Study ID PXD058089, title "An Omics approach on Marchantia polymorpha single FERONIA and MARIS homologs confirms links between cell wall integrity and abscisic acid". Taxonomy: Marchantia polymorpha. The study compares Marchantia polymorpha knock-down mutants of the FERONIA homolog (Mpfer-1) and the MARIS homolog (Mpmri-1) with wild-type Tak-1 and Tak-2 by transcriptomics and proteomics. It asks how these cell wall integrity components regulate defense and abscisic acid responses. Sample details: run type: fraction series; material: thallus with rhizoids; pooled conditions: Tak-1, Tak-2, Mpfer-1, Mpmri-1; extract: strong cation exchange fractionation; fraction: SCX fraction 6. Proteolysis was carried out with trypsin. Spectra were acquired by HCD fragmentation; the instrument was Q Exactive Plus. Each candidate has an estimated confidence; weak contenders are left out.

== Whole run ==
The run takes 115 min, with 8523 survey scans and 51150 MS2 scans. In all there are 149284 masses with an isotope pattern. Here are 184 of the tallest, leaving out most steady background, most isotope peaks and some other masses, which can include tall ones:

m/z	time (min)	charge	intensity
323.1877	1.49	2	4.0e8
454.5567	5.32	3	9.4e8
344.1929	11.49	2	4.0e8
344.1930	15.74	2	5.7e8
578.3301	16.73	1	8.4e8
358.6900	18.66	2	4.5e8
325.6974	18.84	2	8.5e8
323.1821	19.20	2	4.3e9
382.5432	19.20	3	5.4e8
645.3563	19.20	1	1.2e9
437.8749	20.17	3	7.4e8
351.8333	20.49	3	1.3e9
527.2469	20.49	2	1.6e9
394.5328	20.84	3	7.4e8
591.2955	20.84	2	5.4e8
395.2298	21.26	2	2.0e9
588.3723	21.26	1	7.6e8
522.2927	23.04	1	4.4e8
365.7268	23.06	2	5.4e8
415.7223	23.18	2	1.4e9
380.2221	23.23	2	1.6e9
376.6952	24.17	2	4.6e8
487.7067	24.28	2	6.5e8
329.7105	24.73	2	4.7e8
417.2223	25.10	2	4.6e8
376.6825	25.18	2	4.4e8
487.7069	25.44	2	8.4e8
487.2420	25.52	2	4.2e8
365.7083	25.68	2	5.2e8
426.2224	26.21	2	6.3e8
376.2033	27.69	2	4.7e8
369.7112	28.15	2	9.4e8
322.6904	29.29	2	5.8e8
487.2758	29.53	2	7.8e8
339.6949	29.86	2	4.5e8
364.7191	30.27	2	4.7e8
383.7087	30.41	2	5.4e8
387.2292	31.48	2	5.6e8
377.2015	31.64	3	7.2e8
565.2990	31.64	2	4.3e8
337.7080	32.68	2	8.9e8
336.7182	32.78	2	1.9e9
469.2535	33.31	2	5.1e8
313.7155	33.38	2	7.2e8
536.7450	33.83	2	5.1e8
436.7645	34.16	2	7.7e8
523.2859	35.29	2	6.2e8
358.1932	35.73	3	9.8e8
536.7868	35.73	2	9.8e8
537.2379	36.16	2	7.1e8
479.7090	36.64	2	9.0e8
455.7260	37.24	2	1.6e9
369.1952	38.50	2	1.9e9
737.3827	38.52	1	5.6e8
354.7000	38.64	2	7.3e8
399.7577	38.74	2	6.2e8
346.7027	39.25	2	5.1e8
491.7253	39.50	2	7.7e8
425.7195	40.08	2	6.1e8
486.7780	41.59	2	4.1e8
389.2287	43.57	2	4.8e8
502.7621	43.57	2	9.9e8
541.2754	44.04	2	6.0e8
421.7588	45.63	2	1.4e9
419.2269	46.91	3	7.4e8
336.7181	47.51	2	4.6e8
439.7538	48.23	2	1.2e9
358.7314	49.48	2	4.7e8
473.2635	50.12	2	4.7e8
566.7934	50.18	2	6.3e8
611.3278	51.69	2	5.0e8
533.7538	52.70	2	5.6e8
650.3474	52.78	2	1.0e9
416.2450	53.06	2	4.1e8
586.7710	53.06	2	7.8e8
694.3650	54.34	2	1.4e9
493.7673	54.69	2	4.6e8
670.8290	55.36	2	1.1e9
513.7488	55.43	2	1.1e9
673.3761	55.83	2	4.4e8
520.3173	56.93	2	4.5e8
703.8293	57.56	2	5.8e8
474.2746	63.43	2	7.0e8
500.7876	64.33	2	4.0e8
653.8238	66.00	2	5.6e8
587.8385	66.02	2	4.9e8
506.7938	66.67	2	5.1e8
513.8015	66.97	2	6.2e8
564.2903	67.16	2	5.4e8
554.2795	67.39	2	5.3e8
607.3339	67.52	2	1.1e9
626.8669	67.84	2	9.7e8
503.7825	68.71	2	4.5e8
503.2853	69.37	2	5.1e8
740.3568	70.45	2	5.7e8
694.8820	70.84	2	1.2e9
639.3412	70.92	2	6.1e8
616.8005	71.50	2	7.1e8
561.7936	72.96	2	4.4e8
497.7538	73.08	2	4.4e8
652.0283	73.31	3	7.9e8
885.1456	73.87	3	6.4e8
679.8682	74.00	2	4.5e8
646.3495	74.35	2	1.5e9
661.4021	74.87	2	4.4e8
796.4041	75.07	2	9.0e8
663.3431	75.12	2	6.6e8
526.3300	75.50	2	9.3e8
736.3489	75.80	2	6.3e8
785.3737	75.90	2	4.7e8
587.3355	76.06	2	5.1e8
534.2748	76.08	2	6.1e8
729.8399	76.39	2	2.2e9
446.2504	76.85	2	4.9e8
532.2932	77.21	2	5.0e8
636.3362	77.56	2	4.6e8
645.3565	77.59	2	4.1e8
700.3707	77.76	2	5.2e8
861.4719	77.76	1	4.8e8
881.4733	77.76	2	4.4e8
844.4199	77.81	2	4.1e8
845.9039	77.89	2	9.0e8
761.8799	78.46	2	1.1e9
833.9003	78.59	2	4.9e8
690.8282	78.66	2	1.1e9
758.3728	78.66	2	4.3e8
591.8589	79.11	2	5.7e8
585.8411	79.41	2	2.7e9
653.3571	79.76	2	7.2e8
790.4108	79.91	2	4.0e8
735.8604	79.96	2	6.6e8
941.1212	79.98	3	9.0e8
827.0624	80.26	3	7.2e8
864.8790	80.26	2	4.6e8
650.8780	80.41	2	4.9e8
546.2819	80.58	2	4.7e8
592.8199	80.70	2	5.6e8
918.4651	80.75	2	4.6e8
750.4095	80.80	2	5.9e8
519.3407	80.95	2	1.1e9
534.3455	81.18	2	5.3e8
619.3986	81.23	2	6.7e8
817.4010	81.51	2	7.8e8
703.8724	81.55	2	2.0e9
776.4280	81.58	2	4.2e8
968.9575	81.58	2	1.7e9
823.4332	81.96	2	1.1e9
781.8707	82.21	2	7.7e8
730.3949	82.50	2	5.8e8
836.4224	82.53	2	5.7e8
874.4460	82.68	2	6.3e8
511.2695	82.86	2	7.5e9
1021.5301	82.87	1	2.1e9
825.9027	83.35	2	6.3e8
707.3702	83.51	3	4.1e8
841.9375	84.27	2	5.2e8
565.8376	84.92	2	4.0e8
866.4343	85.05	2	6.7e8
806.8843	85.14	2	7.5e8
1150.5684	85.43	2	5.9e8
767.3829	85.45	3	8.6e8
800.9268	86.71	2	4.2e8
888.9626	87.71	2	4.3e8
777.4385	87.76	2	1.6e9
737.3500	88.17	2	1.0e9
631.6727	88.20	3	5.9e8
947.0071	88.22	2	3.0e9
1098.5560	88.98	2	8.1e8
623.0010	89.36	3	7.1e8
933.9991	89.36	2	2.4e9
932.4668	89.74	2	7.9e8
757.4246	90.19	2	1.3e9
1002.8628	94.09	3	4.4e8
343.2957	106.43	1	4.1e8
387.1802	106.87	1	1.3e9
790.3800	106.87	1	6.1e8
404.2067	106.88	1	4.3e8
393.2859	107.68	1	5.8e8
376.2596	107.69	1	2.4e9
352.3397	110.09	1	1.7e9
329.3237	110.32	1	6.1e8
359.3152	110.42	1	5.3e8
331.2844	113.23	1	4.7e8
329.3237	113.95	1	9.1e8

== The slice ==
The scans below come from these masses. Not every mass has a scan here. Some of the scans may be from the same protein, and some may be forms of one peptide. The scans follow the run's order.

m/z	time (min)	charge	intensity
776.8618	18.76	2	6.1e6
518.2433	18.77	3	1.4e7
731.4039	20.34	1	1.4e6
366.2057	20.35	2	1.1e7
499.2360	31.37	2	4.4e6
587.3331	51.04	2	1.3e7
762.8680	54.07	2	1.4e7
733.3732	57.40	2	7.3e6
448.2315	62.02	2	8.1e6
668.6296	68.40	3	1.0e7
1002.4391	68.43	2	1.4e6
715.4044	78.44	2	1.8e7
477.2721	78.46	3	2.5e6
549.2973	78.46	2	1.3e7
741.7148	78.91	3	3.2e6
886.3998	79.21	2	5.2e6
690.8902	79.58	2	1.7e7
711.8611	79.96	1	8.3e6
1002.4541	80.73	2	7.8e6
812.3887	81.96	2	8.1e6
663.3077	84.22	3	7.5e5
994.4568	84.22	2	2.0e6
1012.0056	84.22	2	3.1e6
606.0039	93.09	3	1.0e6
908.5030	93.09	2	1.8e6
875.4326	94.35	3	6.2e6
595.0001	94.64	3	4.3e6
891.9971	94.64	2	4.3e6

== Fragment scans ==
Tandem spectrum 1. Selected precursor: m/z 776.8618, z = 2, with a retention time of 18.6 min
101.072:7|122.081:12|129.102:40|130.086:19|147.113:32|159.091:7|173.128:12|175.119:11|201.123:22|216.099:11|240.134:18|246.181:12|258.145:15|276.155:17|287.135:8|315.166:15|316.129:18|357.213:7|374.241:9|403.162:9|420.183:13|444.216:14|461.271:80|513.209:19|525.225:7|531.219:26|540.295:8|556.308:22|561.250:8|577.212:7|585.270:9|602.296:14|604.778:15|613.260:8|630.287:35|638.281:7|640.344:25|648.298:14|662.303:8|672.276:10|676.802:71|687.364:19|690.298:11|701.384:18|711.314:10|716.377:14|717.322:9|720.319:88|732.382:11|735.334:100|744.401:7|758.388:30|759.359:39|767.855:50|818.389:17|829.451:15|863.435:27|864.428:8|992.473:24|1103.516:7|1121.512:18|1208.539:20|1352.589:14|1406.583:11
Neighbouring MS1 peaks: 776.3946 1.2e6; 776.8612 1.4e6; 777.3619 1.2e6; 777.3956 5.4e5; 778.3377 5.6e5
Rank 1: LSGSSEEKPSSGMEK [99%]
Source protein: NADH:ubiquinone oxidoreductase intermediate-associated protein 30 domain-containing protein (AXG93_3658s1030, A0A176VM39)
Explained peaks: 129.102 -> y1-H2O | 130.086 -> y1-NH3 | 147.113 -> y1 | 173.128 -> a2 | 201.123 -> b2 | 240.134 -> b3-H2O | 258.145 -> b3 | 276.155 -> y2 | 561.250 -> b6 | 604.778 -> y11++ | 630.287 -> b13-H2O++ | 638.281 -> y6 | 648.298 -> y12++ | 662.303 -> a7 | 672.276 -> b7-H2O | 676.802 -> y13++ | 690.298 -> b7 | 711.314 -> y14-H2O++ | 717.322 -> y7-H2O | 720.319 -> y14++ | 735.334 -> y7 | 767.855 -> prec-H2O++ | 818.389 -> b8 | 863.435 -> y8 | 992.473 -> y9 | 1121.512 -> y10 | 1208.539 -> y11 | 1352.589 -> y13

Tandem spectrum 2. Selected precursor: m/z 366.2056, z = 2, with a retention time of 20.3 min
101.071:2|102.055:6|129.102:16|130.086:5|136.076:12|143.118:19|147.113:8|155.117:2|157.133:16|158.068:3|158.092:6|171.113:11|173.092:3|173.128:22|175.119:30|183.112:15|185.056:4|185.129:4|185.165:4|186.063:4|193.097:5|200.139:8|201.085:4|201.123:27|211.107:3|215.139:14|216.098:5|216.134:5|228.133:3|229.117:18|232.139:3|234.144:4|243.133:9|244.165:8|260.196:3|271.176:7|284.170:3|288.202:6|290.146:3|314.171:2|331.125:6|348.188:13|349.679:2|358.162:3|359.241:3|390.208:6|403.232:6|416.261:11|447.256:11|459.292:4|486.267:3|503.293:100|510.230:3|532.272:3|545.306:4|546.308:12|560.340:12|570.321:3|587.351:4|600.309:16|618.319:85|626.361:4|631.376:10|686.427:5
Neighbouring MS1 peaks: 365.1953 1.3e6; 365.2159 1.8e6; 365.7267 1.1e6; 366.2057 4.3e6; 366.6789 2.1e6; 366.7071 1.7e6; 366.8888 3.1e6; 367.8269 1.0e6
Rank 1: IDSGAIR [98%]
Source protein: Galactokinase (AXG93_2062s1390, A0A176VDW8)
Explained peaks: 157.133 -> internal AI-CO | 158.092 -> y1-NH3 | 175.119 -> y1 | 185.129 -> internal AI | 201.123 -> a2 | 211.107 -> b2-H2O | 216.098 -> internal SGA | 229.117 -> b2 | 271.176 -> y2-NH3 | 288.202 -> y2 | 331.125 -> internal DSGA | 359.241 -> y3 | 416.261 -> y4 | 486.267 -> y5-NH3 | 503.293 -> y5 | 600.309 -> y6-H2O | 618.319 -> y6

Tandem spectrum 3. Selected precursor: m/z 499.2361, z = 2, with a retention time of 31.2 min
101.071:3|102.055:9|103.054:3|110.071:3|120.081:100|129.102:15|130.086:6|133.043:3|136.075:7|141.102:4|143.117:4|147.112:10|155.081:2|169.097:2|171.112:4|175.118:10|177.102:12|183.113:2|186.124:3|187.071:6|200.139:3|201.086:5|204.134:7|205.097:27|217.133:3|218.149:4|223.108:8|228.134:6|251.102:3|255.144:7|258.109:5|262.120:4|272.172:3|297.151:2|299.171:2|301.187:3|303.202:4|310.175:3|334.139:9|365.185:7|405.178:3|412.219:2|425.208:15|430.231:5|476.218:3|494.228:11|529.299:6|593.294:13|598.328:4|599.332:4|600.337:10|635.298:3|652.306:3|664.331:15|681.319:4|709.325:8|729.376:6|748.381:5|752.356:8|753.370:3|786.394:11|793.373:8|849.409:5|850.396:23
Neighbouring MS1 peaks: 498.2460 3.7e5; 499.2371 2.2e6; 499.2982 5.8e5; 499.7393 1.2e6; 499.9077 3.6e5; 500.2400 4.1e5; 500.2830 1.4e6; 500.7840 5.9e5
Rank 1: FGEAVEM(+15.99)AK [99%]
Source protein: Uncharacterized protein (Mp_1g09720, A0AAF6AND1)
Explained peaks: 102.055 -> Imm-E | 120.081 -> Imm-F | 129.102 -> y1-H2O | 130.086 -> y1-NH3 | 143.117 -> internal AV-CO | 147.112 -> y1 | 171.112 -> internal AV | 177.102 -> a2 | 187.071 -> internal GE | 200.139 -> y2-H2O | 201.086 -> internal EA | 205.097 -> b2 | 218.149 -> y2 | 258.109 -> internal GEA | 297.151 -> y5++ | 301.187 -> y3-CH4SO | 334.139 -> b3 | 365.185 -> y3 | 405.178 -> b4 | 430.231 -> y4-CH4SO | 476.218 -> y4-H2O | 494.228 -> y4 | 529.299 -> y5-CH4SO | 593.294 -> y5 | 600.337 -> y6-CH4SO | 664.331 -> y6 | 729.376 -> y7-CH4SO | 786.394 -> y8-CH4SO | 793.373 -> y7 | 850.396 -> y8

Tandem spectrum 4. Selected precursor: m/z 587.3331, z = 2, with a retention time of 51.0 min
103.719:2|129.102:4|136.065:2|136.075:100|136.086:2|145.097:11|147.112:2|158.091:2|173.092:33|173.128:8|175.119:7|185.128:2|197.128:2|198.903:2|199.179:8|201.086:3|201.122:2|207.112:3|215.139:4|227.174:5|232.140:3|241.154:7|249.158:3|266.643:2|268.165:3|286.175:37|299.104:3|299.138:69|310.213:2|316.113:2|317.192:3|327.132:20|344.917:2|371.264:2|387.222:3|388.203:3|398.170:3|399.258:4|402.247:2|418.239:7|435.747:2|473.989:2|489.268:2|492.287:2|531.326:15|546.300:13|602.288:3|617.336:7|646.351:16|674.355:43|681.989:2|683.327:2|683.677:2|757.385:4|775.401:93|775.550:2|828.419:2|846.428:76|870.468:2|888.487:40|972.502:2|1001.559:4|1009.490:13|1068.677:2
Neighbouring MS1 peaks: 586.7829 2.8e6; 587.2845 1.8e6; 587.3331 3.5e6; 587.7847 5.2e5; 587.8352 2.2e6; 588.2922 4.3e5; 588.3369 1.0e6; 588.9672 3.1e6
Rank 1: TAIITGAGSGIGR [99%]
Source protein: Uncharacterized protein (Mp_1g09720, A0AAF6AND1)
Explained peaks: 145.097 -> a2 | 158.091 -> y1-NH3 | 173.092 -> b2 | 175.119 -> y1 | 185.128 -> internal AI | 197.128 -> internal IT-H2O | 199.179 -> internal II-CO | 215.139 -> internal IT | 227.174 -> internal II | 232.140 -> y2 | 268.165 -> b3-H2O | 286.175 -> b3 | 371.264 -> a4 | 388.203 -> y9++ | 399.258 -> b4 | 402.247 -> y4 | 435.747 -> y10-H2O++ | 492.287 -> y11-H2O++ | 546.300 -> y6 | 617.336 -> y7 | 674.355 -> y8 | 757.385 -> y9-H2O | 775.401 -> y9 | 870.468 -> y10-H2O | 888.487 -> y10 | 1001.559 -> y11
Another precursor seems to contribute: YYAEDLTAAR, charge 2, m/z 586.78; its peaks: 317.192 -> y3 | 327.132 -> b2 | 398.170 -> b3 | 418.239 -> y4 | 531.326 -> y5 | 646.351 -> y6 | 846.428 -> y8 | 1009.490 -> y9

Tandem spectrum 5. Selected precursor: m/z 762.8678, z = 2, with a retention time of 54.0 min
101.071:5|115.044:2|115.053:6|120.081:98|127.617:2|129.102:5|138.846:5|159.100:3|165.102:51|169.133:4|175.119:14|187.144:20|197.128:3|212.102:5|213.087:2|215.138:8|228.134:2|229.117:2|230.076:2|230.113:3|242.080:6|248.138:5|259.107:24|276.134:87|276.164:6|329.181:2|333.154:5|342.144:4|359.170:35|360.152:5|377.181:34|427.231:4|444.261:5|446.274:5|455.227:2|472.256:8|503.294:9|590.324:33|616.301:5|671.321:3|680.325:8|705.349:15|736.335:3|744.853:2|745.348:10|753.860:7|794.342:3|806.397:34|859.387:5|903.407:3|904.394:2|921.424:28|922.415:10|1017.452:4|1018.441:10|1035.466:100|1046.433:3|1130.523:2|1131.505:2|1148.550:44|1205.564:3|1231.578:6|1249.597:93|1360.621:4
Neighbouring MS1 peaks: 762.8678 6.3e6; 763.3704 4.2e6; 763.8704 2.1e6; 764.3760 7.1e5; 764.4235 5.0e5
Rank 1: FQTINDTDSGGLTR [99%]
Source protein: Uncharacterized protein (Mp_1g09720, A0AAF6AND1)
Explained peaks: 101.071 -> Imm-Q | 120.081 -> Imm-F | 175.119 -> y1 | 187.144 -> internal TI-CO | 197.128 -> internal TI-H2O | 212.102 -> internal QT-H2O | 215.138 -> internal TI | 228.134 -> internal IN | 230.076 -> internal ND | 230.113 -> internal QT | 248.138 -> a2 | 259.107 -> b2-NH3 | 276.134 -> b2 | 276.164 -> y2 | 329.181 -> internal TIN | 359.170 -> b3-H2O | 360.152 -> b3-NH3 | 377.181 -> b3 | 446.274 -> y4 | 472.256 -> b4-H2O | 503.294 -> y5 | 590.324 -> y6 | 616.301 -> y12-H2O++ | 680.325 -> y13-H2O++ | 705.349 -> y7 | 753.860 -> prec-H2O++ | 806.397 -> y8 | 903.407 -> y9-H2O | 904.394 -> y9-NH3 | 921.424 -> y9 | 1017.452 -> y10-H2O | 1018.441 -> y10-NH3 | 1035.466 -> y10 | 1148.550 -> y11 | 1249.597 -> y12 | 1360.621 -> y13-NH3

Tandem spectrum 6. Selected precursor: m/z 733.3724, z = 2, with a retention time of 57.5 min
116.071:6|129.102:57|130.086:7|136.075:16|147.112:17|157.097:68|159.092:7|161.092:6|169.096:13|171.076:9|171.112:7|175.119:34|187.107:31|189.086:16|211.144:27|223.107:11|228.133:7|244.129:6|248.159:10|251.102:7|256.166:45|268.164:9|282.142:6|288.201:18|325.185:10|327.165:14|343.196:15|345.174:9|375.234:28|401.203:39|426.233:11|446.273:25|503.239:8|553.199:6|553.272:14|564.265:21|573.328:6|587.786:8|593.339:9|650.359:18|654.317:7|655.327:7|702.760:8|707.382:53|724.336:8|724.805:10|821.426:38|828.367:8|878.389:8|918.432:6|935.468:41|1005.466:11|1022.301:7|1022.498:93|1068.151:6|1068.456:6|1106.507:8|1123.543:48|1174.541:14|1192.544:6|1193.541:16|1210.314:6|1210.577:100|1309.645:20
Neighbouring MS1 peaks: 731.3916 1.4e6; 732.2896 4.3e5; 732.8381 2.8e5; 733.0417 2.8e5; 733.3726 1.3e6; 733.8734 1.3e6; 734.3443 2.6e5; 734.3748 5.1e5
Rank 1: GVVSTSNNGGFASIR [99%]
Source protein: NADH:ubiquinone oxidoreductase intermediate-associated protein 30 domain-containing protein (AXG93_3658s1030, A0A176VM39)
Explained peaks: 129.102 -> a2 | 157.097 -> b2 | 161.092 -> internal ST-CO | 169.096 -> internal VS-H2O | 171.076 -> internal ST-H2O | 175.119 -> y1 | 187.107 -> internal VS | 189.086 -> internal ST | 256.166 -> b3 | 288.201 -> y2 | 325.185 -> b4-H2O | 343.196 -> b4 | 375.234 -> y3 | 426.233 -> b5-H2O | 446.273 -> y4 | 503.239 -> y10-NH3++ | 553.272 -> y11-H2O++ | 593.339 -> y5 | 650.359 -> y6 | 655.327 -> y13++ | 707.382 -> y7 | 821.426 -> y8 | 918.432 -> y9-NH3 | 935.468 -> y9 | 1005.466 -> y10-NH3 | 1022.498 -> y10 | 1123.543 -> y11 | 1193.541 -> y12-NH3 | 1210.577 -> y12 | 1309.645 -> y13

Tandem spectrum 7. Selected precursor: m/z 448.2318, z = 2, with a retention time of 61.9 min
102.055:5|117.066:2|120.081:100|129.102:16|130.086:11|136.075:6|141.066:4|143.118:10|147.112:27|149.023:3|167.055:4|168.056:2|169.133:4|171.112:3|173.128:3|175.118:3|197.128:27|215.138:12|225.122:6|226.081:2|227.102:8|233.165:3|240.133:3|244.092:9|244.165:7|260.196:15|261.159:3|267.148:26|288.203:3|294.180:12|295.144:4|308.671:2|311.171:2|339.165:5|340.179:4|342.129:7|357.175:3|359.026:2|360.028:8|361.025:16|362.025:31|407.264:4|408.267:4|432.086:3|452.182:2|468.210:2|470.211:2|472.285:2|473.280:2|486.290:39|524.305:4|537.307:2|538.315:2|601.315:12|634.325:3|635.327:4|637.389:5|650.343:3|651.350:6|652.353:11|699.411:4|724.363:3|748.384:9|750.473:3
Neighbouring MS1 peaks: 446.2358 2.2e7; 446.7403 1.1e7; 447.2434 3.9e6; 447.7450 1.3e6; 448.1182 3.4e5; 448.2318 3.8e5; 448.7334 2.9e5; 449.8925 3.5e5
Rank 1: FFDPEIK [99%]
Source protein: NADH:ubiquinone oxidoreductase intermediate-associated protein 30 domain-containing protein (AXG93_3658s1030, A0A176VM39)
Explained peaks: 102.055 -> Imm-E | 120.081 -> Imm-F | 129.102 -> y1-H2O | 130.086 -> y1-NH3 | 147.112 -> y1 | 227.102 -> internal PE | 260.196 -> y2 | 267.148 -> a2 | 295.144 -> b2 | 342.129 -> internal DPE | 486.290 -> y4 | 601.315 -> y5 | 748.384 -> y6

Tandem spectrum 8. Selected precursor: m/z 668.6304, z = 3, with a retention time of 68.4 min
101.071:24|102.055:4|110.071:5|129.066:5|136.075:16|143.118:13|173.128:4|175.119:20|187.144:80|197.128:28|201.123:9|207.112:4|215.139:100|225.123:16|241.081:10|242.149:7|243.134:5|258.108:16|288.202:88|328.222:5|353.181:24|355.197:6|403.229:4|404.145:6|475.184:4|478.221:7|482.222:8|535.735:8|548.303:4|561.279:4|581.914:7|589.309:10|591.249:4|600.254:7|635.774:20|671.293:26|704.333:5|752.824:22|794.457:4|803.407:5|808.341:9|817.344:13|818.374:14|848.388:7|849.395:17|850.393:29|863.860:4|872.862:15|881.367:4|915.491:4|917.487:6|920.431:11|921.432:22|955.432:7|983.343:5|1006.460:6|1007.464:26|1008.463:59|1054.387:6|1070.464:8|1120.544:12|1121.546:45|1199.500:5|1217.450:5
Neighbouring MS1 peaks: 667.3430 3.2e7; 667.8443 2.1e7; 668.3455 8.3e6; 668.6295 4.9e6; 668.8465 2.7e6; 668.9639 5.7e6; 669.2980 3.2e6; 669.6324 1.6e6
Rank 1: ELQEYAAEDHNDWDIR [99%]
Source protein: PCI domain-containing protein (AXG93_1217s1130, A0A176VU50)
Explained peaks: 101.071 -> Imm-Q | 102.055 -> a1 | 110.071 -> Imm-H | 136.075 -> Imm-Y | 175.119 -> y1 | 215.139 -> a2 | 225.123 -> b2-H2O | 242.149 -> internal LQ | 243.134 -> b2 | 258.108 -> internal QE | 288.202 -> y2 | 353.181 -> b3-H2O | 403.229 -> y3 | 478.221 -> y7++ | 482.222 -> b4-H2O | 535.735 -> y8++ | 589.309 -> y4 | 591.249 -> y9-H2O++ | 600.254 -> y9++ | 635.774 -> y10++ | 671.293 -> y11++ | 704.333 -> y5 | 752.824 -> y12++ | 808.341 -> y13-H2O++ | 817.344 -> y13++ | 818.374 -> y6 | 872.862 -> y14-NH3++ | 881.367 -> y14++ | 955.432 -> y7 | 1070.464 -> y8 | 1199.500 -> y9

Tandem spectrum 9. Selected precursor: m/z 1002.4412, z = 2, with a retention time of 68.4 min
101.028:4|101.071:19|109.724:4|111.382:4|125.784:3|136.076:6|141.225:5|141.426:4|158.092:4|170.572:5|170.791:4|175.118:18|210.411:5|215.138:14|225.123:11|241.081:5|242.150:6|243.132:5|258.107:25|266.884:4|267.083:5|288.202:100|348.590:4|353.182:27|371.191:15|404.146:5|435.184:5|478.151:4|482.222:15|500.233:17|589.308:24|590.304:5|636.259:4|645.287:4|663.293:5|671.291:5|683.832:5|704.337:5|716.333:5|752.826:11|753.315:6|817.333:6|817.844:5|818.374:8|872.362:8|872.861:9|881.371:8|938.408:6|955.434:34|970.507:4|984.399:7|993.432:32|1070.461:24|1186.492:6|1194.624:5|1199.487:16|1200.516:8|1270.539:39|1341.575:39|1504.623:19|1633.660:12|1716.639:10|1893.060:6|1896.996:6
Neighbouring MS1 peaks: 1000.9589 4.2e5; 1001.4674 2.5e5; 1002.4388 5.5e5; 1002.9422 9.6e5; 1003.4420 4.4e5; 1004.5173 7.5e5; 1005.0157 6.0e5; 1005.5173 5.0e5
Same neutral mass as scan 8, in a different charge state and at about the same time. The peaks in common include that scan's y6, y7, y8, y9, y11++, y12++, y13++ and y14++.
Rank 1: ELQEYAAEDHNDWDIR [99%]
Source protein: PCI domain-containing protein (AXG93_1217s1130, A0A176VU50)
Explained peaks: 101.071 -> Imm-Q | 136.076 -> Imm-Y | 158.092 -> y1-NH3 | 175.118 -> y1 | 215.138 -> a2 | 225.123 -> b2-H2O | 242.150 -> internal LQ | 243.132 -> b2 | 258.107 -> internal QE | 288.202 -> y2 | 353.182 -> b3-H2O | 371.191 -> b3 | 435.184 -> internal EYAA | 482.222 -> b4-H2O | 500.233 -> b4 | 589.308 -> y4 | 645.287 -> b5-H2O | 663.293 -> b5 | 671.291 -> y11++ | 704.337 -> y5 | 752.826 -> y12++ | 817.333 -> y13++ | 818.374 -> y6 | 872.362 -> y14-H2O++ | 872.861 -> y14-NH3++ | 881.371 -> y14++ | 938.408 -> y7-NH3 | 955.434 -> y7 | 993.432 -> prec-H2O++ | 1070.461 -> y8 | 1186.492 -> b10 | 1199.487 -> y9 | 1270.539 -> y10 | 1341.575 -> y11 | 1504.623 -> y12 | 1633.660 -> y13

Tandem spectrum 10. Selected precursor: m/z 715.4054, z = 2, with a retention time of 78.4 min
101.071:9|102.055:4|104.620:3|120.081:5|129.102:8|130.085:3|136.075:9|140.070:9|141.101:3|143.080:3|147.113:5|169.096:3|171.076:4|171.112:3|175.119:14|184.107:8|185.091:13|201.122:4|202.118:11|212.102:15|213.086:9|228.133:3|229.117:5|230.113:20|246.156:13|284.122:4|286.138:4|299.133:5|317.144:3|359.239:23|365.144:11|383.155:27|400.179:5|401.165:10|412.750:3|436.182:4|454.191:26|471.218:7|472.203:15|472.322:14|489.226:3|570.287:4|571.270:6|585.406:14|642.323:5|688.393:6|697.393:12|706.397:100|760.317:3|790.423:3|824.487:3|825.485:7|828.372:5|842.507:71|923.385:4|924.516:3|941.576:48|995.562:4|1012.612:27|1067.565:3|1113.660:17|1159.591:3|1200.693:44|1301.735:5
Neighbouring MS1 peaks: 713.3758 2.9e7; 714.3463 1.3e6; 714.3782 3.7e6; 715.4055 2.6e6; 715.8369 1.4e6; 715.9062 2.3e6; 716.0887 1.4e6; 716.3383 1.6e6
Rank 1: QTSTAVQELILAR [99%]
Source protein: PCI domain-containing protein (AXG93_1217s1130, A0A176VU50)
Explained peaks: 101.071 -> a1 | 102.055 -> Imm-E | 171.112 -> internal AV | 175.119 -> y1 | 202.118 -> a2 | 212.102 -> b2-H2O | 213.086 -> b2-NH3 | 228.133 -> internal VQ | 230.113 -> b2 | 246.156 -> y2 | 299.133 -> b3-H2O | 317.144 -> b3 | 359.239 -> y3 | 400.179 -> b4-H2O | 401.165 -> b4-NH3 | 412.750 -> y7-H2O++ | 471.218 -> b5-H2O | 472.203 -> b5-NH3 | 472.322 -> y4 | 489.226 -> b5 | 570.287 -> b6-H2O | 571.270 -> b6-NH3 | 585.406 -> y5 | 706.397 -> prec-H2O++ | 825.485 -> y7-NH3 | 828.372 -> b8-NH3 | 842.507 -> y7 | 941.576 -> y8 | 1012.612 -> y9 | 1113.660 -> y10 | 1200.693 -> y11 | 1301.735 -> y12

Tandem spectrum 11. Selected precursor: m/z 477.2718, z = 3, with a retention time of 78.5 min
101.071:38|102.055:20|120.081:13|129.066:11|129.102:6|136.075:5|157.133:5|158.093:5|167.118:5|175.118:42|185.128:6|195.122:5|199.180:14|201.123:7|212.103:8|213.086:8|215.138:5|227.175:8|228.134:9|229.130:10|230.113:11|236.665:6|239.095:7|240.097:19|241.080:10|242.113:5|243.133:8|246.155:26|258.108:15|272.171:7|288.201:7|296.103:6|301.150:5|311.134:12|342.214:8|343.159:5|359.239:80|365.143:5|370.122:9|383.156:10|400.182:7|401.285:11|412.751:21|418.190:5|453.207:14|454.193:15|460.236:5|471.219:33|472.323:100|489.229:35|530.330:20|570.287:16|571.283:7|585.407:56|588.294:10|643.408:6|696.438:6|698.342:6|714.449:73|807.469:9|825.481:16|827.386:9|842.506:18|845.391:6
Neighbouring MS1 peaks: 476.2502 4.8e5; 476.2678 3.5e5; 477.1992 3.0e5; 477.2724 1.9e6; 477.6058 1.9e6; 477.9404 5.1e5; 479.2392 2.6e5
Same neutral mass as scan 10, in a different charge state and at about the same time. The peaks in common include scan 10's b2, b5, y1, y2, y3, y4, y5 and y7.
Rank 1: QTSTAVQELILAR [99%]
Source protein: PCI domain-containing protein (AXG93_1217s1130, A0A176VU50)
Explained peaks: 101.071 -> a1 | 102.055 -> Imm-E | 157.133 -> internal LA-CO | 158.093 -> y1-NH3 | 175.118 -> y1 | 185.128 -> internal LA | 199.180 -> internal LI-CO | 212.103 -> b2-H2O | 213.086 -> b2-NH3 | 215.138 -> internal EL-CO | 227.175 -> internal LI | 228.134 -> internal VQ | 229.130 -> y2-NH3 | 230.113 -> b2 | 236.665 -> y4++ | 240.097 -> internal QE-H2O | 243.133 -> internal EL | 246.155 -> y2 | 258.108 -> internal QE | 342.214 -> y3-NH3 | 359.239 -> y3 | 400.182 -> b4-H2O | 412.751 -> y7-H2O++ | 418.190 -> b4 | 471.219 -> b5-H2O | 472.323 -> y4 | 489.229 -> b5 | 570.287 -> b6-H2O | 585.407 -> y5 | 588.294 -> b6 | 696.438 -> y6-H2O | 698.342 -> b7-H2O | 714.449 -> y6 | 825.481 -> y7-NH3 | 827.386 -> b8-H2O | 842.506 -> y7 | 845.391 -> b8

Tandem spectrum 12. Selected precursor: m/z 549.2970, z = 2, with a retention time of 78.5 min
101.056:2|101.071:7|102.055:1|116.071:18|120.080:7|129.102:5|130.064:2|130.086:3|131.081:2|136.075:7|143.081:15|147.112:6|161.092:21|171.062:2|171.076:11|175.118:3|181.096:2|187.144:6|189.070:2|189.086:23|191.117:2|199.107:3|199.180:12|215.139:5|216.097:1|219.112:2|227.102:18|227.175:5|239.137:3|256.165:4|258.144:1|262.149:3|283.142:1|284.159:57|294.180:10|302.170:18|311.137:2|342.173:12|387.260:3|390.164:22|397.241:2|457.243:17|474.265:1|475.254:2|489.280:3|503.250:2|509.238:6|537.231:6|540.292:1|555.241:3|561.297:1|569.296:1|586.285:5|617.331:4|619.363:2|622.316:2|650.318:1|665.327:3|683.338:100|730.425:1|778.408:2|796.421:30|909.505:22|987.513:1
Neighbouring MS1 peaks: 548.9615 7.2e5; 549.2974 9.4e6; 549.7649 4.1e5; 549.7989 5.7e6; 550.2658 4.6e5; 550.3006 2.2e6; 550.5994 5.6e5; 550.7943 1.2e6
Rank 1: STLLPEYFK [99%]
Source protein: NADH:ubiquinone oxidoreductase intermediate-associated protein 30 domain-containing protein (AXG93_3658s1030, A0A176VM39)
Explained peaks: 102.055 -> Imm-E | 120.080 -> Imm-F | 129.102 -> y1-H2O | 130.086 -> y1-NH3 | 136.075 -> Imm-Y | 147.112 -> y1 | 161.092 -> a2 | 171.076 -> b2-H2O | 187.144 -> internal TL-CO | 189.086 -> b2 | 199.107 -> internal PE-CO | 199.180 -> internal LL-CO | 215.139 -> internal TL | 227.102 -> internal PE | 227.175 -> internal LL | 283.142 -> internal YF-CO | 284.159 -> b3-H2O | 294.180 -> y2 | 302.170 -> b3 | 311.137 -> internal YF | 342.173 -> y5++ | 390.164 -> internal PEY | 397.241 -> b4-H2O | 457.243 -> y3 | 503.250 -> internal LPEY | 537.231 -> internal PEYF | 540.292 -> prec-H2O++ | 586.285 -> y4 | 665.327 -> y5-H2O | 683.338 -> y5 | 778.408 -> y6-H2O | 796.421 -> y6 | 909.505 -> y7

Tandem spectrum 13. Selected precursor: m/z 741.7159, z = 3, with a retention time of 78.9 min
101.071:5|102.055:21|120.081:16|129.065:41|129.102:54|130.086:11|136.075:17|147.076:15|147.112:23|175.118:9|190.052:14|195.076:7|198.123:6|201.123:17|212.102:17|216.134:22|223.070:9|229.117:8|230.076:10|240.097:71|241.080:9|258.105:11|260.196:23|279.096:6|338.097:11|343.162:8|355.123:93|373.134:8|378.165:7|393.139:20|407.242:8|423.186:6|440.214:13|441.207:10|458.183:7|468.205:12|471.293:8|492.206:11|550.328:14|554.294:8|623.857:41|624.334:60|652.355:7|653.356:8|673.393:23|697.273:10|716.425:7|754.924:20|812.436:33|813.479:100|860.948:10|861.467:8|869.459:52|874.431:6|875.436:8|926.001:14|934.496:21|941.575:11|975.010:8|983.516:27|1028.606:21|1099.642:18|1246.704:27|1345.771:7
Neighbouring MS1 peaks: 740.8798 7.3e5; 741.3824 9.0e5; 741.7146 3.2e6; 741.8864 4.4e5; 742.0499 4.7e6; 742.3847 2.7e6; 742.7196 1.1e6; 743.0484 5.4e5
Rank 1: EQDLNDYVFASKPSGGAAILK [99%]
Source protein: Galactokinase (AXG93_2062s1390, A0A176VDW8)
Explained peaks: 101.071 -> Imm-Q | 102.055 -> a1 | 120.081 -> Imm-F | 129.065 -> internal GA | 129.102 -> y1-H2O | 130.086 -> y1-NH3 | 136.075 -> Imm-Y | 147.112 -> y1 | 198.123 -> internal SK-H2O | 201.123 -> internal DL-CO | 216.134 -> internal SK | 229.117 -> internal DL | 230.076 -> internal ND | 240.097 -> b2-H2O | 241.080 -> b2-NH3 | 258.105 -> b2 | 260.196 -> y2 | 279.096 -> internal DY | 343.162 -> internal DLN | 355.123 -> b3-H2O | 373.134 -> b3 | 378.165 -> internal DYV | 393.139 -> internal NDY | 407.242 -> y9++ | 441.207 -> internal PSGGAA | 458.183 -> internal DLND | 468.205 -> b4-H2O | 471.293 -> y10++ | 492.206 -> internal NDYV | 550.328 -> y12++ | 623.857 -> y13++ | 673.393 -> y14++ | 697.273 -> b6-H2O | 716.425 -> y8 | 754.924 -> y15++ | 812.436 -> y16++ | 813.479 -> y9 | 860.948 -> y17-NH3++ | 869.459 -> y17++ | 926.001 -> y18++ | 941.575 -> y10 | 975.010 -> y19-NH3++ | 983.516 -> y19++ | 1028.606 -> y11 | 1099.642 -> y12 | 1246.704 -> y13 | 1345.771 -> y14

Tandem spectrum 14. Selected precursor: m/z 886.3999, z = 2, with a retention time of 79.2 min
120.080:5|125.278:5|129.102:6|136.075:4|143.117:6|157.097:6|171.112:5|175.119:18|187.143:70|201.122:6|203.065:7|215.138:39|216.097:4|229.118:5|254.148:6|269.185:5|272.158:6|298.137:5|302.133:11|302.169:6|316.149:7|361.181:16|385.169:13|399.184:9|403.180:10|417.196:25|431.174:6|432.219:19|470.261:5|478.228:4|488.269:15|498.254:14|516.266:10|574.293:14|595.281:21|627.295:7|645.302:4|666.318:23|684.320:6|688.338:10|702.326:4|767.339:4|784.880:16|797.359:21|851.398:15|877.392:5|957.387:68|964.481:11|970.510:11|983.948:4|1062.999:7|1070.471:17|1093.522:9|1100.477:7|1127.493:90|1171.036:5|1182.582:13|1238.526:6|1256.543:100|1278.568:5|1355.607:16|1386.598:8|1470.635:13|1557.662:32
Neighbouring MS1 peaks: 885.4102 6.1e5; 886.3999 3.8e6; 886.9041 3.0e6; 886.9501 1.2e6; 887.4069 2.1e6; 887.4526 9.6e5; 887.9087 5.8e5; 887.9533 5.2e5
Rank 1: TLSDVEGLC(+57.02)MAYAGER [99%]
Source protein: Galactokinase (AXG93_2062s1390, A0A176VDW8)
Explained peaks: 136.075 -> Imm-Y | 143.117 -> internal GL-CO | 171.112 -> internal GL | 175.119 -> y1 | 187.143 -> a2 | 201.122 -> internal LS | 203.065 -> internal SD | 215.138 -> b2 | 229.118 -> internal VE | 298.137 -> internal LSD-H2O | 302.133 -> internal SDV | 302.169 -> b3 | 316.149 -> internal LSD | 361.181 -> y3 | 399.184 -> b4-H2O | 417.196 -> b4 | 431.174 -> internal SDVE | 432.219 -> y4 | 488.269 -> a5 | 498.254 -> b5-H2O | 516.266 -> b5 | 595.281 -> y5 | 627.295 -> b6-H2O | 645.302 -> b6 | 666.318 -> y6 | 684.320 -> b7-H2O | 702.326 -> b7 | 797.359 -> y7 | 877.392 -> prec-H2O++ | 957.387 -> y8 | 1070.471 -> y9 | 1127.493 -> y10 | 1238.526 -> y11-H2O | 1256.543 -> y11 | 1355.607 -> y12 | 1470.635 -> y13 | 1557.662 -> y14

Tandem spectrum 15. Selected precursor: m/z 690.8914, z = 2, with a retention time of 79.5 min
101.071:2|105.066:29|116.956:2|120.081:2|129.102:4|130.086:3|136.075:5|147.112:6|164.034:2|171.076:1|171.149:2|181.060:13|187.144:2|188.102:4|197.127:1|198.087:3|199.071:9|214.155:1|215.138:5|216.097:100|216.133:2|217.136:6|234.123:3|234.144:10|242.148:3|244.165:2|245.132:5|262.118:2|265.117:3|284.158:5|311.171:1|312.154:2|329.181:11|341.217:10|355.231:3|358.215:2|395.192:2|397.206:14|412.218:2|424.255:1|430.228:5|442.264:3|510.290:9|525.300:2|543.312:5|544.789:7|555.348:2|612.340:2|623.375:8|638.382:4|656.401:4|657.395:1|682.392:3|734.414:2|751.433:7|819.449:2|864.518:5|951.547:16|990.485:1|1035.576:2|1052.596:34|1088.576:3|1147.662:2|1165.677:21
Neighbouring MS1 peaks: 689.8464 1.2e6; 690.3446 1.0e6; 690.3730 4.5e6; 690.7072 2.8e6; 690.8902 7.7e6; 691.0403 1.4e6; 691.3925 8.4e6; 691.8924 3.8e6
Rank 1: SQITSLQLLYSK [99%]
Source protein: NADH:ubiquinone oxidoreductase intermediate-associated protein 30 domain-containing protein (AXG93_3658s1030, A0A176VM39)
Explained peaks: 101.071 -> Imm-Q | 129.102 -> y1-H2O | 130.086 -> y1-NH3 | 136.075 -> Imm-Y | 147.112 -> y1 | 187.144 -> internal IT-CO | 188.102 -> a2 | 197.127 -> internal IT-H2O | 198.087 -> b2-H2O | 199.071 -> b2-NH3 | 214.155 -> internal QI-CO | 215.138 -> internal IT | 216.097 -> b2 | 216.133 -> y2-H2O | 234.144 -> y2 | 242.148 -> internal QI | 311.171 -> b3-H2O | 312.154 -> b3-NH3 | 329.181 -> b3 | 355.231 -> internal LQL | 397.206 -> y3 | 412.218 -> b4-H2O | 430.228 -> b4 | 442.264 -> internal SLQL | 510.290 -> y4 | 612.340 -> b6-H2O | 623.375 -> y5 | 751.433 -> y6 | 864.518 -> y7 | 951.547 -> y8 | 1035.576 -> y9-NH3 | 1052.596 -> y9 | 1147.662 -> y10-H2O | 1165.677 -> y10

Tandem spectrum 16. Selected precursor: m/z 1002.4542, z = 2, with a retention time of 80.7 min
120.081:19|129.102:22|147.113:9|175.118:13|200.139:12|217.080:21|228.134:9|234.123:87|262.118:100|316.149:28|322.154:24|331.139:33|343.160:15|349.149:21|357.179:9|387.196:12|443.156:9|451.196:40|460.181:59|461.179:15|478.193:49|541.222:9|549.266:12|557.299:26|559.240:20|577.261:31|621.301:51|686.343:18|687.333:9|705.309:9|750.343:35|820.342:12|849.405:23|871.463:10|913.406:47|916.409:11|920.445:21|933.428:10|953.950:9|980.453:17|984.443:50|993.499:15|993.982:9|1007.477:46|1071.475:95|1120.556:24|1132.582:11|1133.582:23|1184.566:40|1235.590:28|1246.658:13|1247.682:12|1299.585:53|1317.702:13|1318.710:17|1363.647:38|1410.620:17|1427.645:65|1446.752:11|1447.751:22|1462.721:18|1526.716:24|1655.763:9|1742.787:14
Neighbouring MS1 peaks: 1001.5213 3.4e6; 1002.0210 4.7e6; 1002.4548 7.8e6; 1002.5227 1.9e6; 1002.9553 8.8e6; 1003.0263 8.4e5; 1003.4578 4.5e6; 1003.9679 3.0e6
Rank 1: NFSEVQDLSAYEGIEM(+15.99)R [99%]
Source protein: NADH:ubiquinone oxidoreductase intermediate-associated protein 30 domain-containing protein (AXG93_3658s1030, A0A176VM39)
Explained peaks: 120.081 -> Imm-F | 175.118 -> y1 | 200.139 -> internal VQ-CO | 217.080 -> internal SE | 228.134 -> internal VQ | 234.123 -> a2 | 262.118 -> b2 | 316.149 -> internal SEV | 322.154 -> y2 | 331.139 -> b3-H2O | 343.160 -> internal VQD | 349.149 -> b3 | 357.179 -> internal EVQ | 387.196 -> y3-CH4SO | 451.196 -> y3 | 460.181 -> b4-H2O | 478.193 -> b4 | 549.266 -> a5 | 557.299 -> y5-CH4SO | 577.261 -> b5 | 621.301 -> y5 | 686.343 -> y6-CH4SO | 750.343 -> y6 | 820.342 -> b7 | 849.405 -> y7-CH4SO | 913.406 -> y7 | 916.409 -> b8-NH3 | 920.445 -> y8-CH4SO | 933.428 -> b8 | 984.443 -> y8 | 1007.477 -> y9-CH4SO | 1071.475 -> y9 | 1120.556 -> y10-CH4SO | 1184.566 -> y10 | 1235.590 -> y11-CH4SO | 1299.585 -> y11 | 1363.647 -> y12-CH4SO | 1410.620 -> y12-NH3 | 1427.645 -> y12 | 1462.721 -> y13-CH4SO | 1526.716 -> y13 | 1655.763 -> y14 | 1742.787 -> y15

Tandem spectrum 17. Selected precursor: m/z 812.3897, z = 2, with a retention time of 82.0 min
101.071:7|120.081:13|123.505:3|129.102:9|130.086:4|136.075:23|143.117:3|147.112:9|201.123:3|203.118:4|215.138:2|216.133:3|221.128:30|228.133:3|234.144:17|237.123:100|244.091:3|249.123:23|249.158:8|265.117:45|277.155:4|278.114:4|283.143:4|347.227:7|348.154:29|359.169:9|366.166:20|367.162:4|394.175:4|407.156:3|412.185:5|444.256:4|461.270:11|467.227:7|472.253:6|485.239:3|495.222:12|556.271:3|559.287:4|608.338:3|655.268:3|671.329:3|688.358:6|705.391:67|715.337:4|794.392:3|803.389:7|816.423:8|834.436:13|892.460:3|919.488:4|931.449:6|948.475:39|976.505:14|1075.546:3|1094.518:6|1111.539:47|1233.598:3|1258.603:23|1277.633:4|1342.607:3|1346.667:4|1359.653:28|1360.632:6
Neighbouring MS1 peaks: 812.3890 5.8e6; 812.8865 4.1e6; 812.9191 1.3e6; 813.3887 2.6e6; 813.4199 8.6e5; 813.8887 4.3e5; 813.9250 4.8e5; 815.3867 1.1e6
Rank 1: TYTFYNEPFNLSK [99%]
Source protein: NADH:ubiquinone oxidoreductase intermediate-associated protein 30 domain-containing protein (AXG93_3658s1030, A0A176VM39)
Explained peaks: 120.081 -> Imm-F | 129.102 -> y1-H2O | 130.086 -> y1-NH3 | 136.075 -> Imm-Y | 147.112 -> y1 | 201.123 -> internal LS | 216.133 -> y2-H2O | 228.133 -> internal NL | 234.144 -> y2 | 237.123 -> a2 | 244.091 -> internal NE | 265.117 -> b2 | 278.114 -> internal YN | 347.227 -> y3 | 348.154 -> b3-H2O | 359.169 -> internal PFN | 366.166 -> b3 | 394.175 -> internal YTF-H2O | 407.156 -> internal YNE | 412.185 -> internal YTF | 461.270 -> y4 | 472.253 -> internal PFNL | 495.222 -> b4-H2O | 556.271 -> y9++ | 559.287 -> internal PFNLS | 608.338 -> y5 | 671.329 -> y11-H2O++ | 688.358 -> y6-NH3 | 705.391 -> y6 | 816.423 -> y7-H2O | 834.436 -> y7 | 931.449 -> y8-NH3 | 948.475 -> y8 | 1094.518 -> y9-NH3 | 1111.539 -> y9 | 1258.603 -> y10 | 1359.653 -> y11
Another precursor seems to contribute: TFVDSVGPANITEFK, charge 2, m/z 812.91; its peaks: 249.123 -> b2 | 803.389 -> b8 | 919.488 -> y8 | 976.505 -> y9 | 1277.633 -> y12

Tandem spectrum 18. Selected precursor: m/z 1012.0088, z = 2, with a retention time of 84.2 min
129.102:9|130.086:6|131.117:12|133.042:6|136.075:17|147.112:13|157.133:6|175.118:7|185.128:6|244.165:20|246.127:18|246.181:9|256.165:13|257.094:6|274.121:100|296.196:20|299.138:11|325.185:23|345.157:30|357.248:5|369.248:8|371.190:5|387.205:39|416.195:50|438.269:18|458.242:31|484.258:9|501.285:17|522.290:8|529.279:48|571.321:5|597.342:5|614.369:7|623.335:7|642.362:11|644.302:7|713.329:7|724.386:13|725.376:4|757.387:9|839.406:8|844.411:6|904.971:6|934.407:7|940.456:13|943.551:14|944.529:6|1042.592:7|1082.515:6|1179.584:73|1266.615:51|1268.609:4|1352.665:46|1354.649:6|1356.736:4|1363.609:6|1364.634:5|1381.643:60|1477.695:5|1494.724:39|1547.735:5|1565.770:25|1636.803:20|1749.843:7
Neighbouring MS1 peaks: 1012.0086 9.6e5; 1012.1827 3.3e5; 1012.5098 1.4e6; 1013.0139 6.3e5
Rank 1: IC(+57.02)IAALDSPAATDTTFEVK [99%]
Source protein: NADH:ubiquinone oxidoreductase intermediate-associated protein 30 domain-containing protein (AXG93_3658s1030, A0A176VM39)
Explained peaks: 129.102 -> y1-H2O | 130.086 -> y1-NH3 | 133.042 -> Imm-C(cam) | 147.112 -> y1 | 157.133 -> internal IA-CO | 185.128 -> internal IA | 246.127 -> a2 | 246.181 -> y2 | 256.165 -> internal IAA | 274.121 -> b2 | 345.157 -> internal C(+57.02)IA | 369.248 -> internal IAAL | 371.190 -> internal AALD | 387.205 -> b3 | 416.195 -> internal C(+57.02)IAA | 458.242 -> b4 | 501.285 -> a5 | 522.290 -> y4 | 529.279 -> b5 | 614.369 -> a6 | 623.335 -> y5 | 642.362 -> b6 | 724.386 -> y6 | 757.387 -> b7 | 839.406 -> y7 | 940.456 -> y8 | 1179.584 -> y11 | 1266.615 -> y12 | 1381.643 -> y13 | 1477.695 -> y14-NH3 | 1494.724 -> y14 | 1565.770 -> y15 | 1636.803 -> y16

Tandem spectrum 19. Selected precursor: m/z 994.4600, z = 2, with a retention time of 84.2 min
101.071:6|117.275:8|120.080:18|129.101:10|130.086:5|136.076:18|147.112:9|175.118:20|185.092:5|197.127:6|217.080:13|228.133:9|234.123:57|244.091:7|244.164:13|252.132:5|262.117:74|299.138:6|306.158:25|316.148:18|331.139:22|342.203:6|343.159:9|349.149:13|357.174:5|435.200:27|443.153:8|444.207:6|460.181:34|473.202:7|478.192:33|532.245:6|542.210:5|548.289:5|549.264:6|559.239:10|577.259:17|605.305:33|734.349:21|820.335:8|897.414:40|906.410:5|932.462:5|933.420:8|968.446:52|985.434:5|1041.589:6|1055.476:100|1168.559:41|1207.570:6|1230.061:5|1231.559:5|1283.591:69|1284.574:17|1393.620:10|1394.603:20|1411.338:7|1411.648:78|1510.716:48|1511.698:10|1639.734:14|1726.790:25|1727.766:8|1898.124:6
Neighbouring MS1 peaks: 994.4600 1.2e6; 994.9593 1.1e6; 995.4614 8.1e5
Against scan 16, this peptide measures about 15.99 Da lighter. Shared peaks include that scan's b2, b3, b4, b5, b7, b8 and y1. Moved by the same mass: scan 16's y2 to 306.158, y3 to 435.200, y5 to 605.305, y6 to 734.349, y7 to 897.414.
Rank 1: NFSEVQDLSAYEGIEMR [99%]
Source protein: NADH:ubiquinone oxidoreductase intermediate-associated protein 30 domain-containing protein (AXG93_3658s1030, A0A176VM39)
Explained peaks: 101.071 -> Imm-Q | 120.080 -> Imm-F | 136.076 -> Imm-Y | 175.118 -> y1 | 217.080 -> internal SE | 228.133 -> internal VQ | 234.123 -> a2 | 244.091 -> internal QD | 262.117 -> b2 | 306.158 -> y2 | 316.148 -> internal SEV | 331.139 -> b3-H2O | 343.159 -> internal VQD | 349.149 -> b3 | 357.174 -> internal EVQ | 435.200 -> y3 | 444.207 -> internal SEVQ | 460.181 -> b4-H2O | 478.192 -> b4 | 548.289 -> y4 | 549.264 -> a5 | 577.259 -> b5 | 605.305 -> y5 | 734.349 -> y6 | 820.335 -> b7 | 897.414 -> y7 | 933.420 -> b8 | 968.446 -> y8 | 1055.476 -> y9 | 1168.559 -> y10 | 1283.591 -> y11 | 1411.648 -> y12 | 1510.716 -> y13 | 1726.790 -> y15

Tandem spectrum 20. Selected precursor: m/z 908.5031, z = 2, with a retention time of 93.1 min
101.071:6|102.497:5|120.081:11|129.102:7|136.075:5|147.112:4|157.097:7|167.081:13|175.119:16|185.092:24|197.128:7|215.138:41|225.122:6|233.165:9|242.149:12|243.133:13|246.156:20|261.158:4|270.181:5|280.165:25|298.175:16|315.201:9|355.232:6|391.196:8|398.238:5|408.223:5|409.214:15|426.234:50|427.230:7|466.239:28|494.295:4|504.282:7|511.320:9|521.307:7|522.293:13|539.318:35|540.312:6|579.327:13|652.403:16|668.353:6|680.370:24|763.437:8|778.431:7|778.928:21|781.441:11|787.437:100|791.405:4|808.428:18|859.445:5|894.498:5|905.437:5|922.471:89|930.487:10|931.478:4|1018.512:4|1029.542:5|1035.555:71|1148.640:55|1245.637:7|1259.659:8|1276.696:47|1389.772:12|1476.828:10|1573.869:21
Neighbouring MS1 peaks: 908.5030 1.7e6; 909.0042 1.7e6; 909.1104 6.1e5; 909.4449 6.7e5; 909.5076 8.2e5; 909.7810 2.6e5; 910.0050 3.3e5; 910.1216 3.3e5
Rank 1: EIPSLQLINQTLGYAR [99%]
Source protein: PCI domain-containing protein (AXG93_1217s1130, A0A176VU50)
Explained peaks: 101.071 -> Imm-Q | 136.075 -> Imm-Y | 157.097 -> internal PS-CO | 167.081 -> internal PS-H2O | 175.119 -> y1 | 185.092 -> internal PS | 215.138 -> a2 | 225.122 -> b2-H2O | 242.149 -> internal LQ | 243.133 -> b2 | 246.156 -> y2 | 280.165 -> internal IPS-H2O | 298.175 -> internal IPS | 355.232 -> internal LQL | 409.214 -> y3 | 426.234 -> internal PSLQ | 466.239 -> y4 | 522.293 -> b5-H2O | 539.318 -> internal PSLQL | 579.327 -> y5 | 652.403 -> internal PSLQLI | 668.353 -> b6 | 680.370 -> y6 | 763.437 -> b7-H2O | 778.431 -> y14-H2O++ | 778.928 -> y14-NH3++ | 781.441 -> b7 | 787.437 -> y14++ | 791.405 -> y7-NH3 | 808.428 -> y7 | 905.437 -> y8-NH3 | 922.471 -> y8 | 1035.555 -> y9 | 1148.640 -> y10 | 1259.659 -> y11-NH3 | 1276.696 -> y11 | 1389.772 -> y12 | 1573.869 -> y14

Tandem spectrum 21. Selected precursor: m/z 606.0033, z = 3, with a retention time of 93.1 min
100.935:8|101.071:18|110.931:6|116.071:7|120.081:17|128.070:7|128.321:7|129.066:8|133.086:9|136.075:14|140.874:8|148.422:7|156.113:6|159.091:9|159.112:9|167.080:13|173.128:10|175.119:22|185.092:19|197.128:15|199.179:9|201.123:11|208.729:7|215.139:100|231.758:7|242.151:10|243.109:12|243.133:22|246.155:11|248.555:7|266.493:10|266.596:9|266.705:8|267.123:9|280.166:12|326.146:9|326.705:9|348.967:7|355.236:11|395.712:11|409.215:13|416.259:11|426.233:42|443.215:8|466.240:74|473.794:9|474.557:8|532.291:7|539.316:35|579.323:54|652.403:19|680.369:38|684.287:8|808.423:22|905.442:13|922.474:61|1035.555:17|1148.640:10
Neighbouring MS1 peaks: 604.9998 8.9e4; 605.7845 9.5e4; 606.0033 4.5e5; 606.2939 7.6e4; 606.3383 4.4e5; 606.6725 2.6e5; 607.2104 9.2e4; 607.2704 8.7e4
The same neutral mass as scan 20, at another charge and at about the same time. The peaks in common include scan 20's y3, y4, y5, y6, y7, y8, y9 and y10.
Rank 1: EIPSLQLINQTLGYAR [99%]
Source protein: PCI domain-containing protein (AXG93_1217s1130, A0A176VU50)
Explained peaks: 101.071 -> Imm-Q | 136.075 -> Imm-Y | 167.080 -> internal PS-H2O | 173.128 -> internal SL-CO | 175.119 -> y1 | 185.092 -> internal PS | 201.123 -> internal SL | 215.139 -> a2 | 242.151 -> internal LQ | 243.109 -> internal NQ | 243.133 -> b2 | 246.155 -> y2 | 395.712 -> y7-H2O++ | 409.215 -> y3 | 426.233 -> internal PSLQ | 466.240 -> y4 | 539.316 -> internal PSLQL | 579.323 -> y5 | 652.403 -> internal PSLQLI | 680.369 -> y6 | 808.423 -> y7 | 905.442 -> y8-NH3 | 922.474 -> y8 | 1035.555 -> y9 | 1148.640 -> y10

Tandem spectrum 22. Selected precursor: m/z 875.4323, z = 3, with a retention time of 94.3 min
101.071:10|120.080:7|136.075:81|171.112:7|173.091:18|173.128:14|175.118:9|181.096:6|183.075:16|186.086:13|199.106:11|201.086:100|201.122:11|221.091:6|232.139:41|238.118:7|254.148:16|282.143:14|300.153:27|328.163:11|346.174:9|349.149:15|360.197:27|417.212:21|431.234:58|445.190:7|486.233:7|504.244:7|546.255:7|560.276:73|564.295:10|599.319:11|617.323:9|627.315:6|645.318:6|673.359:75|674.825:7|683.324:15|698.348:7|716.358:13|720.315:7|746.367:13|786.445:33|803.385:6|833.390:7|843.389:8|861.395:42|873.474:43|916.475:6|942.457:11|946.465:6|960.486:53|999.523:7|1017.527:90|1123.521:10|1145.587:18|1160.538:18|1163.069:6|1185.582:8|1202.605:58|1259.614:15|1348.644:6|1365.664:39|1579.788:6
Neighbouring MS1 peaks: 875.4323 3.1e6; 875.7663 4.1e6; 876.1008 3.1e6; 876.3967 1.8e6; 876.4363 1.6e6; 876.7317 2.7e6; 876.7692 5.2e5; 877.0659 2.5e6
Rank 1: EAVPTFASLEDVYGQGSSLLEAQGR [99%]
Source protein: Galactokinase (AXG93_2062s1390, A0A176VDW8)
Explained peaks: 101.071 -> Imm-Q | 120.080 -> Imm-F | 136.075 -> Imm-Y | 171.112 -> internal AV | 173.091 -> a2 | 173.128 -> internal SL-CO | 175.118 -> y1 | 181.096 -> internal PT-H2O | 183.075 -> b2-H2O | 186.086 -> internal GQ | 199.106 -> internal PT | 201.086 -> b2 | 201.122 -> internal SL | 221.091 -> internal YG | 232.139 -> y2 | 282.143 -> b3-H2O | 300.153 -> b3 | 328.163 -> internal PTF-H2O | 346.174 -> internal PTF | 349.149 -> internal YGQ | 360.197 -> y3 | 417.212 -> internal PTFA | 431.234 -> y4 | 445.190 -> internal SLED | 504.244 -> internal PTFAS | 560.276 -> y5 | 564.295 -> y11-H2O++ | 617.323 -> a6 | 627.315 -> b6-H2O | 645.318 -> b6 | 673.359 -> y6 | 674.825 -> y13-NH3++ | 698.348 -> b7-H2O | 716.358 -> b7 | 786.445 -> y7 | 803.385 -> b8 | 873.474 -> y8 | 916.475 -> b9 | 999.523 -> y10-H2O | 1017.527 -> y10 | 1145.587 -> y11 | 1160.538 -> b11 | 1163.069 -> y22++ | 1185.582 -> y12-NH3 | 1202.605 -> y12 | 1259.614 -> b12 | 1348.644 -> y13-NH3 | 1365.664 -> y13

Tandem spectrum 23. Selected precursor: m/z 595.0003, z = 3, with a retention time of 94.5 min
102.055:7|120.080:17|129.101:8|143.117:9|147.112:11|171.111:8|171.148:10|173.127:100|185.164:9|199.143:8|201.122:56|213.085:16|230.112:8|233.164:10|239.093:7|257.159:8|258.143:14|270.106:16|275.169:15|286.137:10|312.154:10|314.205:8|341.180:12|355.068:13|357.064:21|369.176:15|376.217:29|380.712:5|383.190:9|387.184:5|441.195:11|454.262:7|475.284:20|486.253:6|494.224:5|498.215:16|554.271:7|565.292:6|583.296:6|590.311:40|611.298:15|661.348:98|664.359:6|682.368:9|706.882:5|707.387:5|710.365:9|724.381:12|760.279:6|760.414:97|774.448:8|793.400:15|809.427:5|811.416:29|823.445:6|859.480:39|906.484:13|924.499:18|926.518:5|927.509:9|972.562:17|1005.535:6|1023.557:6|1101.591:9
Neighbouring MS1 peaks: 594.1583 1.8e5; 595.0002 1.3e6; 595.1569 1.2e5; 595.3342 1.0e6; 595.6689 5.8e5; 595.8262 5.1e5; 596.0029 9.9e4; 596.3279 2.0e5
Rank 1: SLLGPDVELVVADVTQK [99%]
Source protein: NADH:ubiquinone oxidoreductase intermediate-associated protein 30 domain-containing protein (AXG93_3658s1030, A0A176VM39)
Explained peaks: 102.055 -> Imm-E | 129.101 -> y1-H2O | 143.117 -> internal LG-CO | 147.112 -> y1 | 171.111 -> internal LG | 171.148 -> internal VV-CO | 173.127 -> a2 | 199.143 -> internal VV | 201.122 -> b2 | 213.085 -> internal PD | 230.112 -> internal TQ | 257.159 -> y2-H2O | 258.143 -> y2-NH3 | 270.106 -> internal GPD | 275.169 -> y2 | 286.137 -> internal VAD | 312.154 -> internal PDV | 314.205 -> b3 | 369.176 -> internal GPDV | 376.217 -> y3 | 380.712 -> y7++ | 383.190 -> internal LGPD | 387.184 -> internal ADVT | 441.195 -> internal PDVE | 475.284 -> y4 | 565.292 -> b6-H2O | 590.311 -> y5 | 661.348 -> y6 | 664.359 -> b7-H2O | 682.368 -> b7 | 706.882 -> y13++ | 707.387 -> y13++ M+1 | 760.414 -> y7 | 793.400 -> b8-H2O | 811.416 -> b8 | 859.480 -> y8 | 906.484 -> b9-H2O | 924.499 -> b9 | 972.562 -> y9 | 1023.557 -> b10

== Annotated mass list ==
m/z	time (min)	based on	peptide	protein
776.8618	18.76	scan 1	LSGSSEEKPSSGMEK	NADH:ubiquinone oxidoreductase intermediate-associated protein 30 domain-containing protein (A0A176VM39)
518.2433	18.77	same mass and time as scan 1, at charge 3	LSGSSEEKPSSGMEK	NADH:ubiquinone oxidoreductase intermediate-associated protein 30 domain-containing protein (A0A176VM39)
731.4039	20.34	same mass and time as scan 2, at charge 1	IDSGAIR	Galactokinase (A0A176VDW8)
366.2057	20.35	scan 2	IDSGAIR	Galactokinase (A0A176VDW8)
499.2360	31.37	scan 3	FGEAVEM(+15.99)AK	Uncharacterized protein (A0AAF6AND1)
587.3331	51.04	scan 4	TAIITGAGSGIGR	Uncharacterized protein (A0AAF6AND1)
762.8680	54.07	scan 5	FQTINDTDSGGLTR	Uncharacterized protein (A0AAF6AND1)
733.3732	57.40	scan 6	GVVSTSNNGGFASIR	NADH:ubiquinone oxidoreductase intermediate-associated protein 30 domain-containing protein (A0A176VM39)
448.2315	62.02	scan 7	FFDPEIK	NADH:ubiquinone oxidoreductase intermediate-associated protein 30 domain-containing protein (A0A176VM39)
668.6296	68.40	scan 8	ELQEYAAEDHNDWDIR	PCI domain-containing protein (A0A176VU50)
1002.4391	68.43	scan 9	ELQEYAAEDHNDWDIR	PCI domain-containing protein (A0A176VU50)
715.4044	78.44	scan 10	QTSTAVQELILAR	PCI domain-containing protein (A0A176VU50)
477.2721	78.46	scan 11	QTSTAVQELILAR	PCI domain-containing protein (A0A176VU50)
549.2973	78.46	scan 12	STLLPEYFK	NADH:ubiquinone oxidoreductase intermediate-associated protein 30 domain-containing protein (A0A176VM39)
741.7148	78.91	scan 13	EQDLNDYVFASKPSGGAAILK	Galactokinase (A0A176VDW8)
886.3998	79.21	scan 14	TLSDVEGLC(+57.02)MAYAGER	Galactokinase (A0A176VDW8)
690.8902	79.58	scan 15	SQITSLQLLYSK	NADH:ubiquinone oxidoreductase intermediate-associated protein 30 domain-containing protein (A0A176VM39)
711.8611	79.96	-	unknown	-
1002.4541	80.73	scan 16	NFSEVQDLSAYEGIEM(+15.99)R	NADH:ubiquinone oxidoreductase intermediate-associated protein 30 domain-containing protein (A0A176VM39)
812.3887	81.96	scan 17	TYTFYNEPFNLSK	NADH:ubiquinone oxidoreductase intermediate-associated protein 30 domain-containing protein (A0A176VM39)
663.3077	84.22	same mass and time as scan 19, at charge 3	NFSEVQDLSAYEGIEMR	NADH:ubiquinone oxidoreductase intermediate-associated protein 30 domain-containing protein (A0A176VM39)
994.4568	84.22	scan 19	NFSEVQDLSAYEGIEMR	NADH:ubiquinone oxidoreductase intermediate-associated protein 30 domain-containing protein (A0A176VM39)
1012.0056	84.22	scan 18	IC(+57.02)IAALDSPAATDTTFEVK	NADH:ubiquinone oxidoreductase intermediate-associated protein 30 domain-containing protein (A0A176VM39)
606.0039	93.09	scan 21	EIPSLQLINQTLGYAR	PCI domain-containing protein (A0A176VU50)
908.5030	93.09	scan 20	EIPSLQLINQTLGYAR	PCI domain-containing protein (A0A176VU50)
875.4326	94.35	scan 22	EAVPTFASLEDVYGQGSSLLEAQGR	Galactokinase (A0A176VDW8)
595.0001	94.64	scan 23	SLLGPDVELVVADVTQK	NADH:ubiquinone oxidoreductase intermediate-associated protein 30 domain-containing protein (A0A176VM39)
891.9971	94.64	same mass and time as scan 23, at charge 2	SLLGPDVELVVADVTQK	NADH:ubiquinone oxidoreductase intermediate-associated protein 30 domain-containing protein (A0A176VM39)

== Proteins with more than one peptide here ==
- Scans 1, 6, 7, 12, 15, 16, 17, 18, 19 and 23: 9 peptides of NADH:ubiquinone oxidoreductase intermediate-associated protein 30 domain-containing protein (AXG93_3658s1030, A0A176VM39). These scans cover residues 91-103, 112-126, 165-190, 222-228, 306-320, 323-339, 401-412 and 536-554 of its 601 residues.
- Scans 2, 13, 14 and 22: 4 peptides of Galactokinase (AXG93_2062s1390, A0A176VDW8). These scans cover residues 115-139, 409-424 and 584-611 of its 612 residues.
- Scans 3, 4 and 5: 3 peptides of Uncharacterized protein (Mp_1g09720, A0AAF6AND1). These scans cover residues 24-37, 59-71 and 269-277 of its 309 residues.
- Scans 8, 9, 10, 11, 20 and 21: 3 peptides of PCI domain-containing protein (AXG93_1217s1130, A0A176VU50). These scans cover residues 50-62, 214-229 and 246-261 of its 267 residues.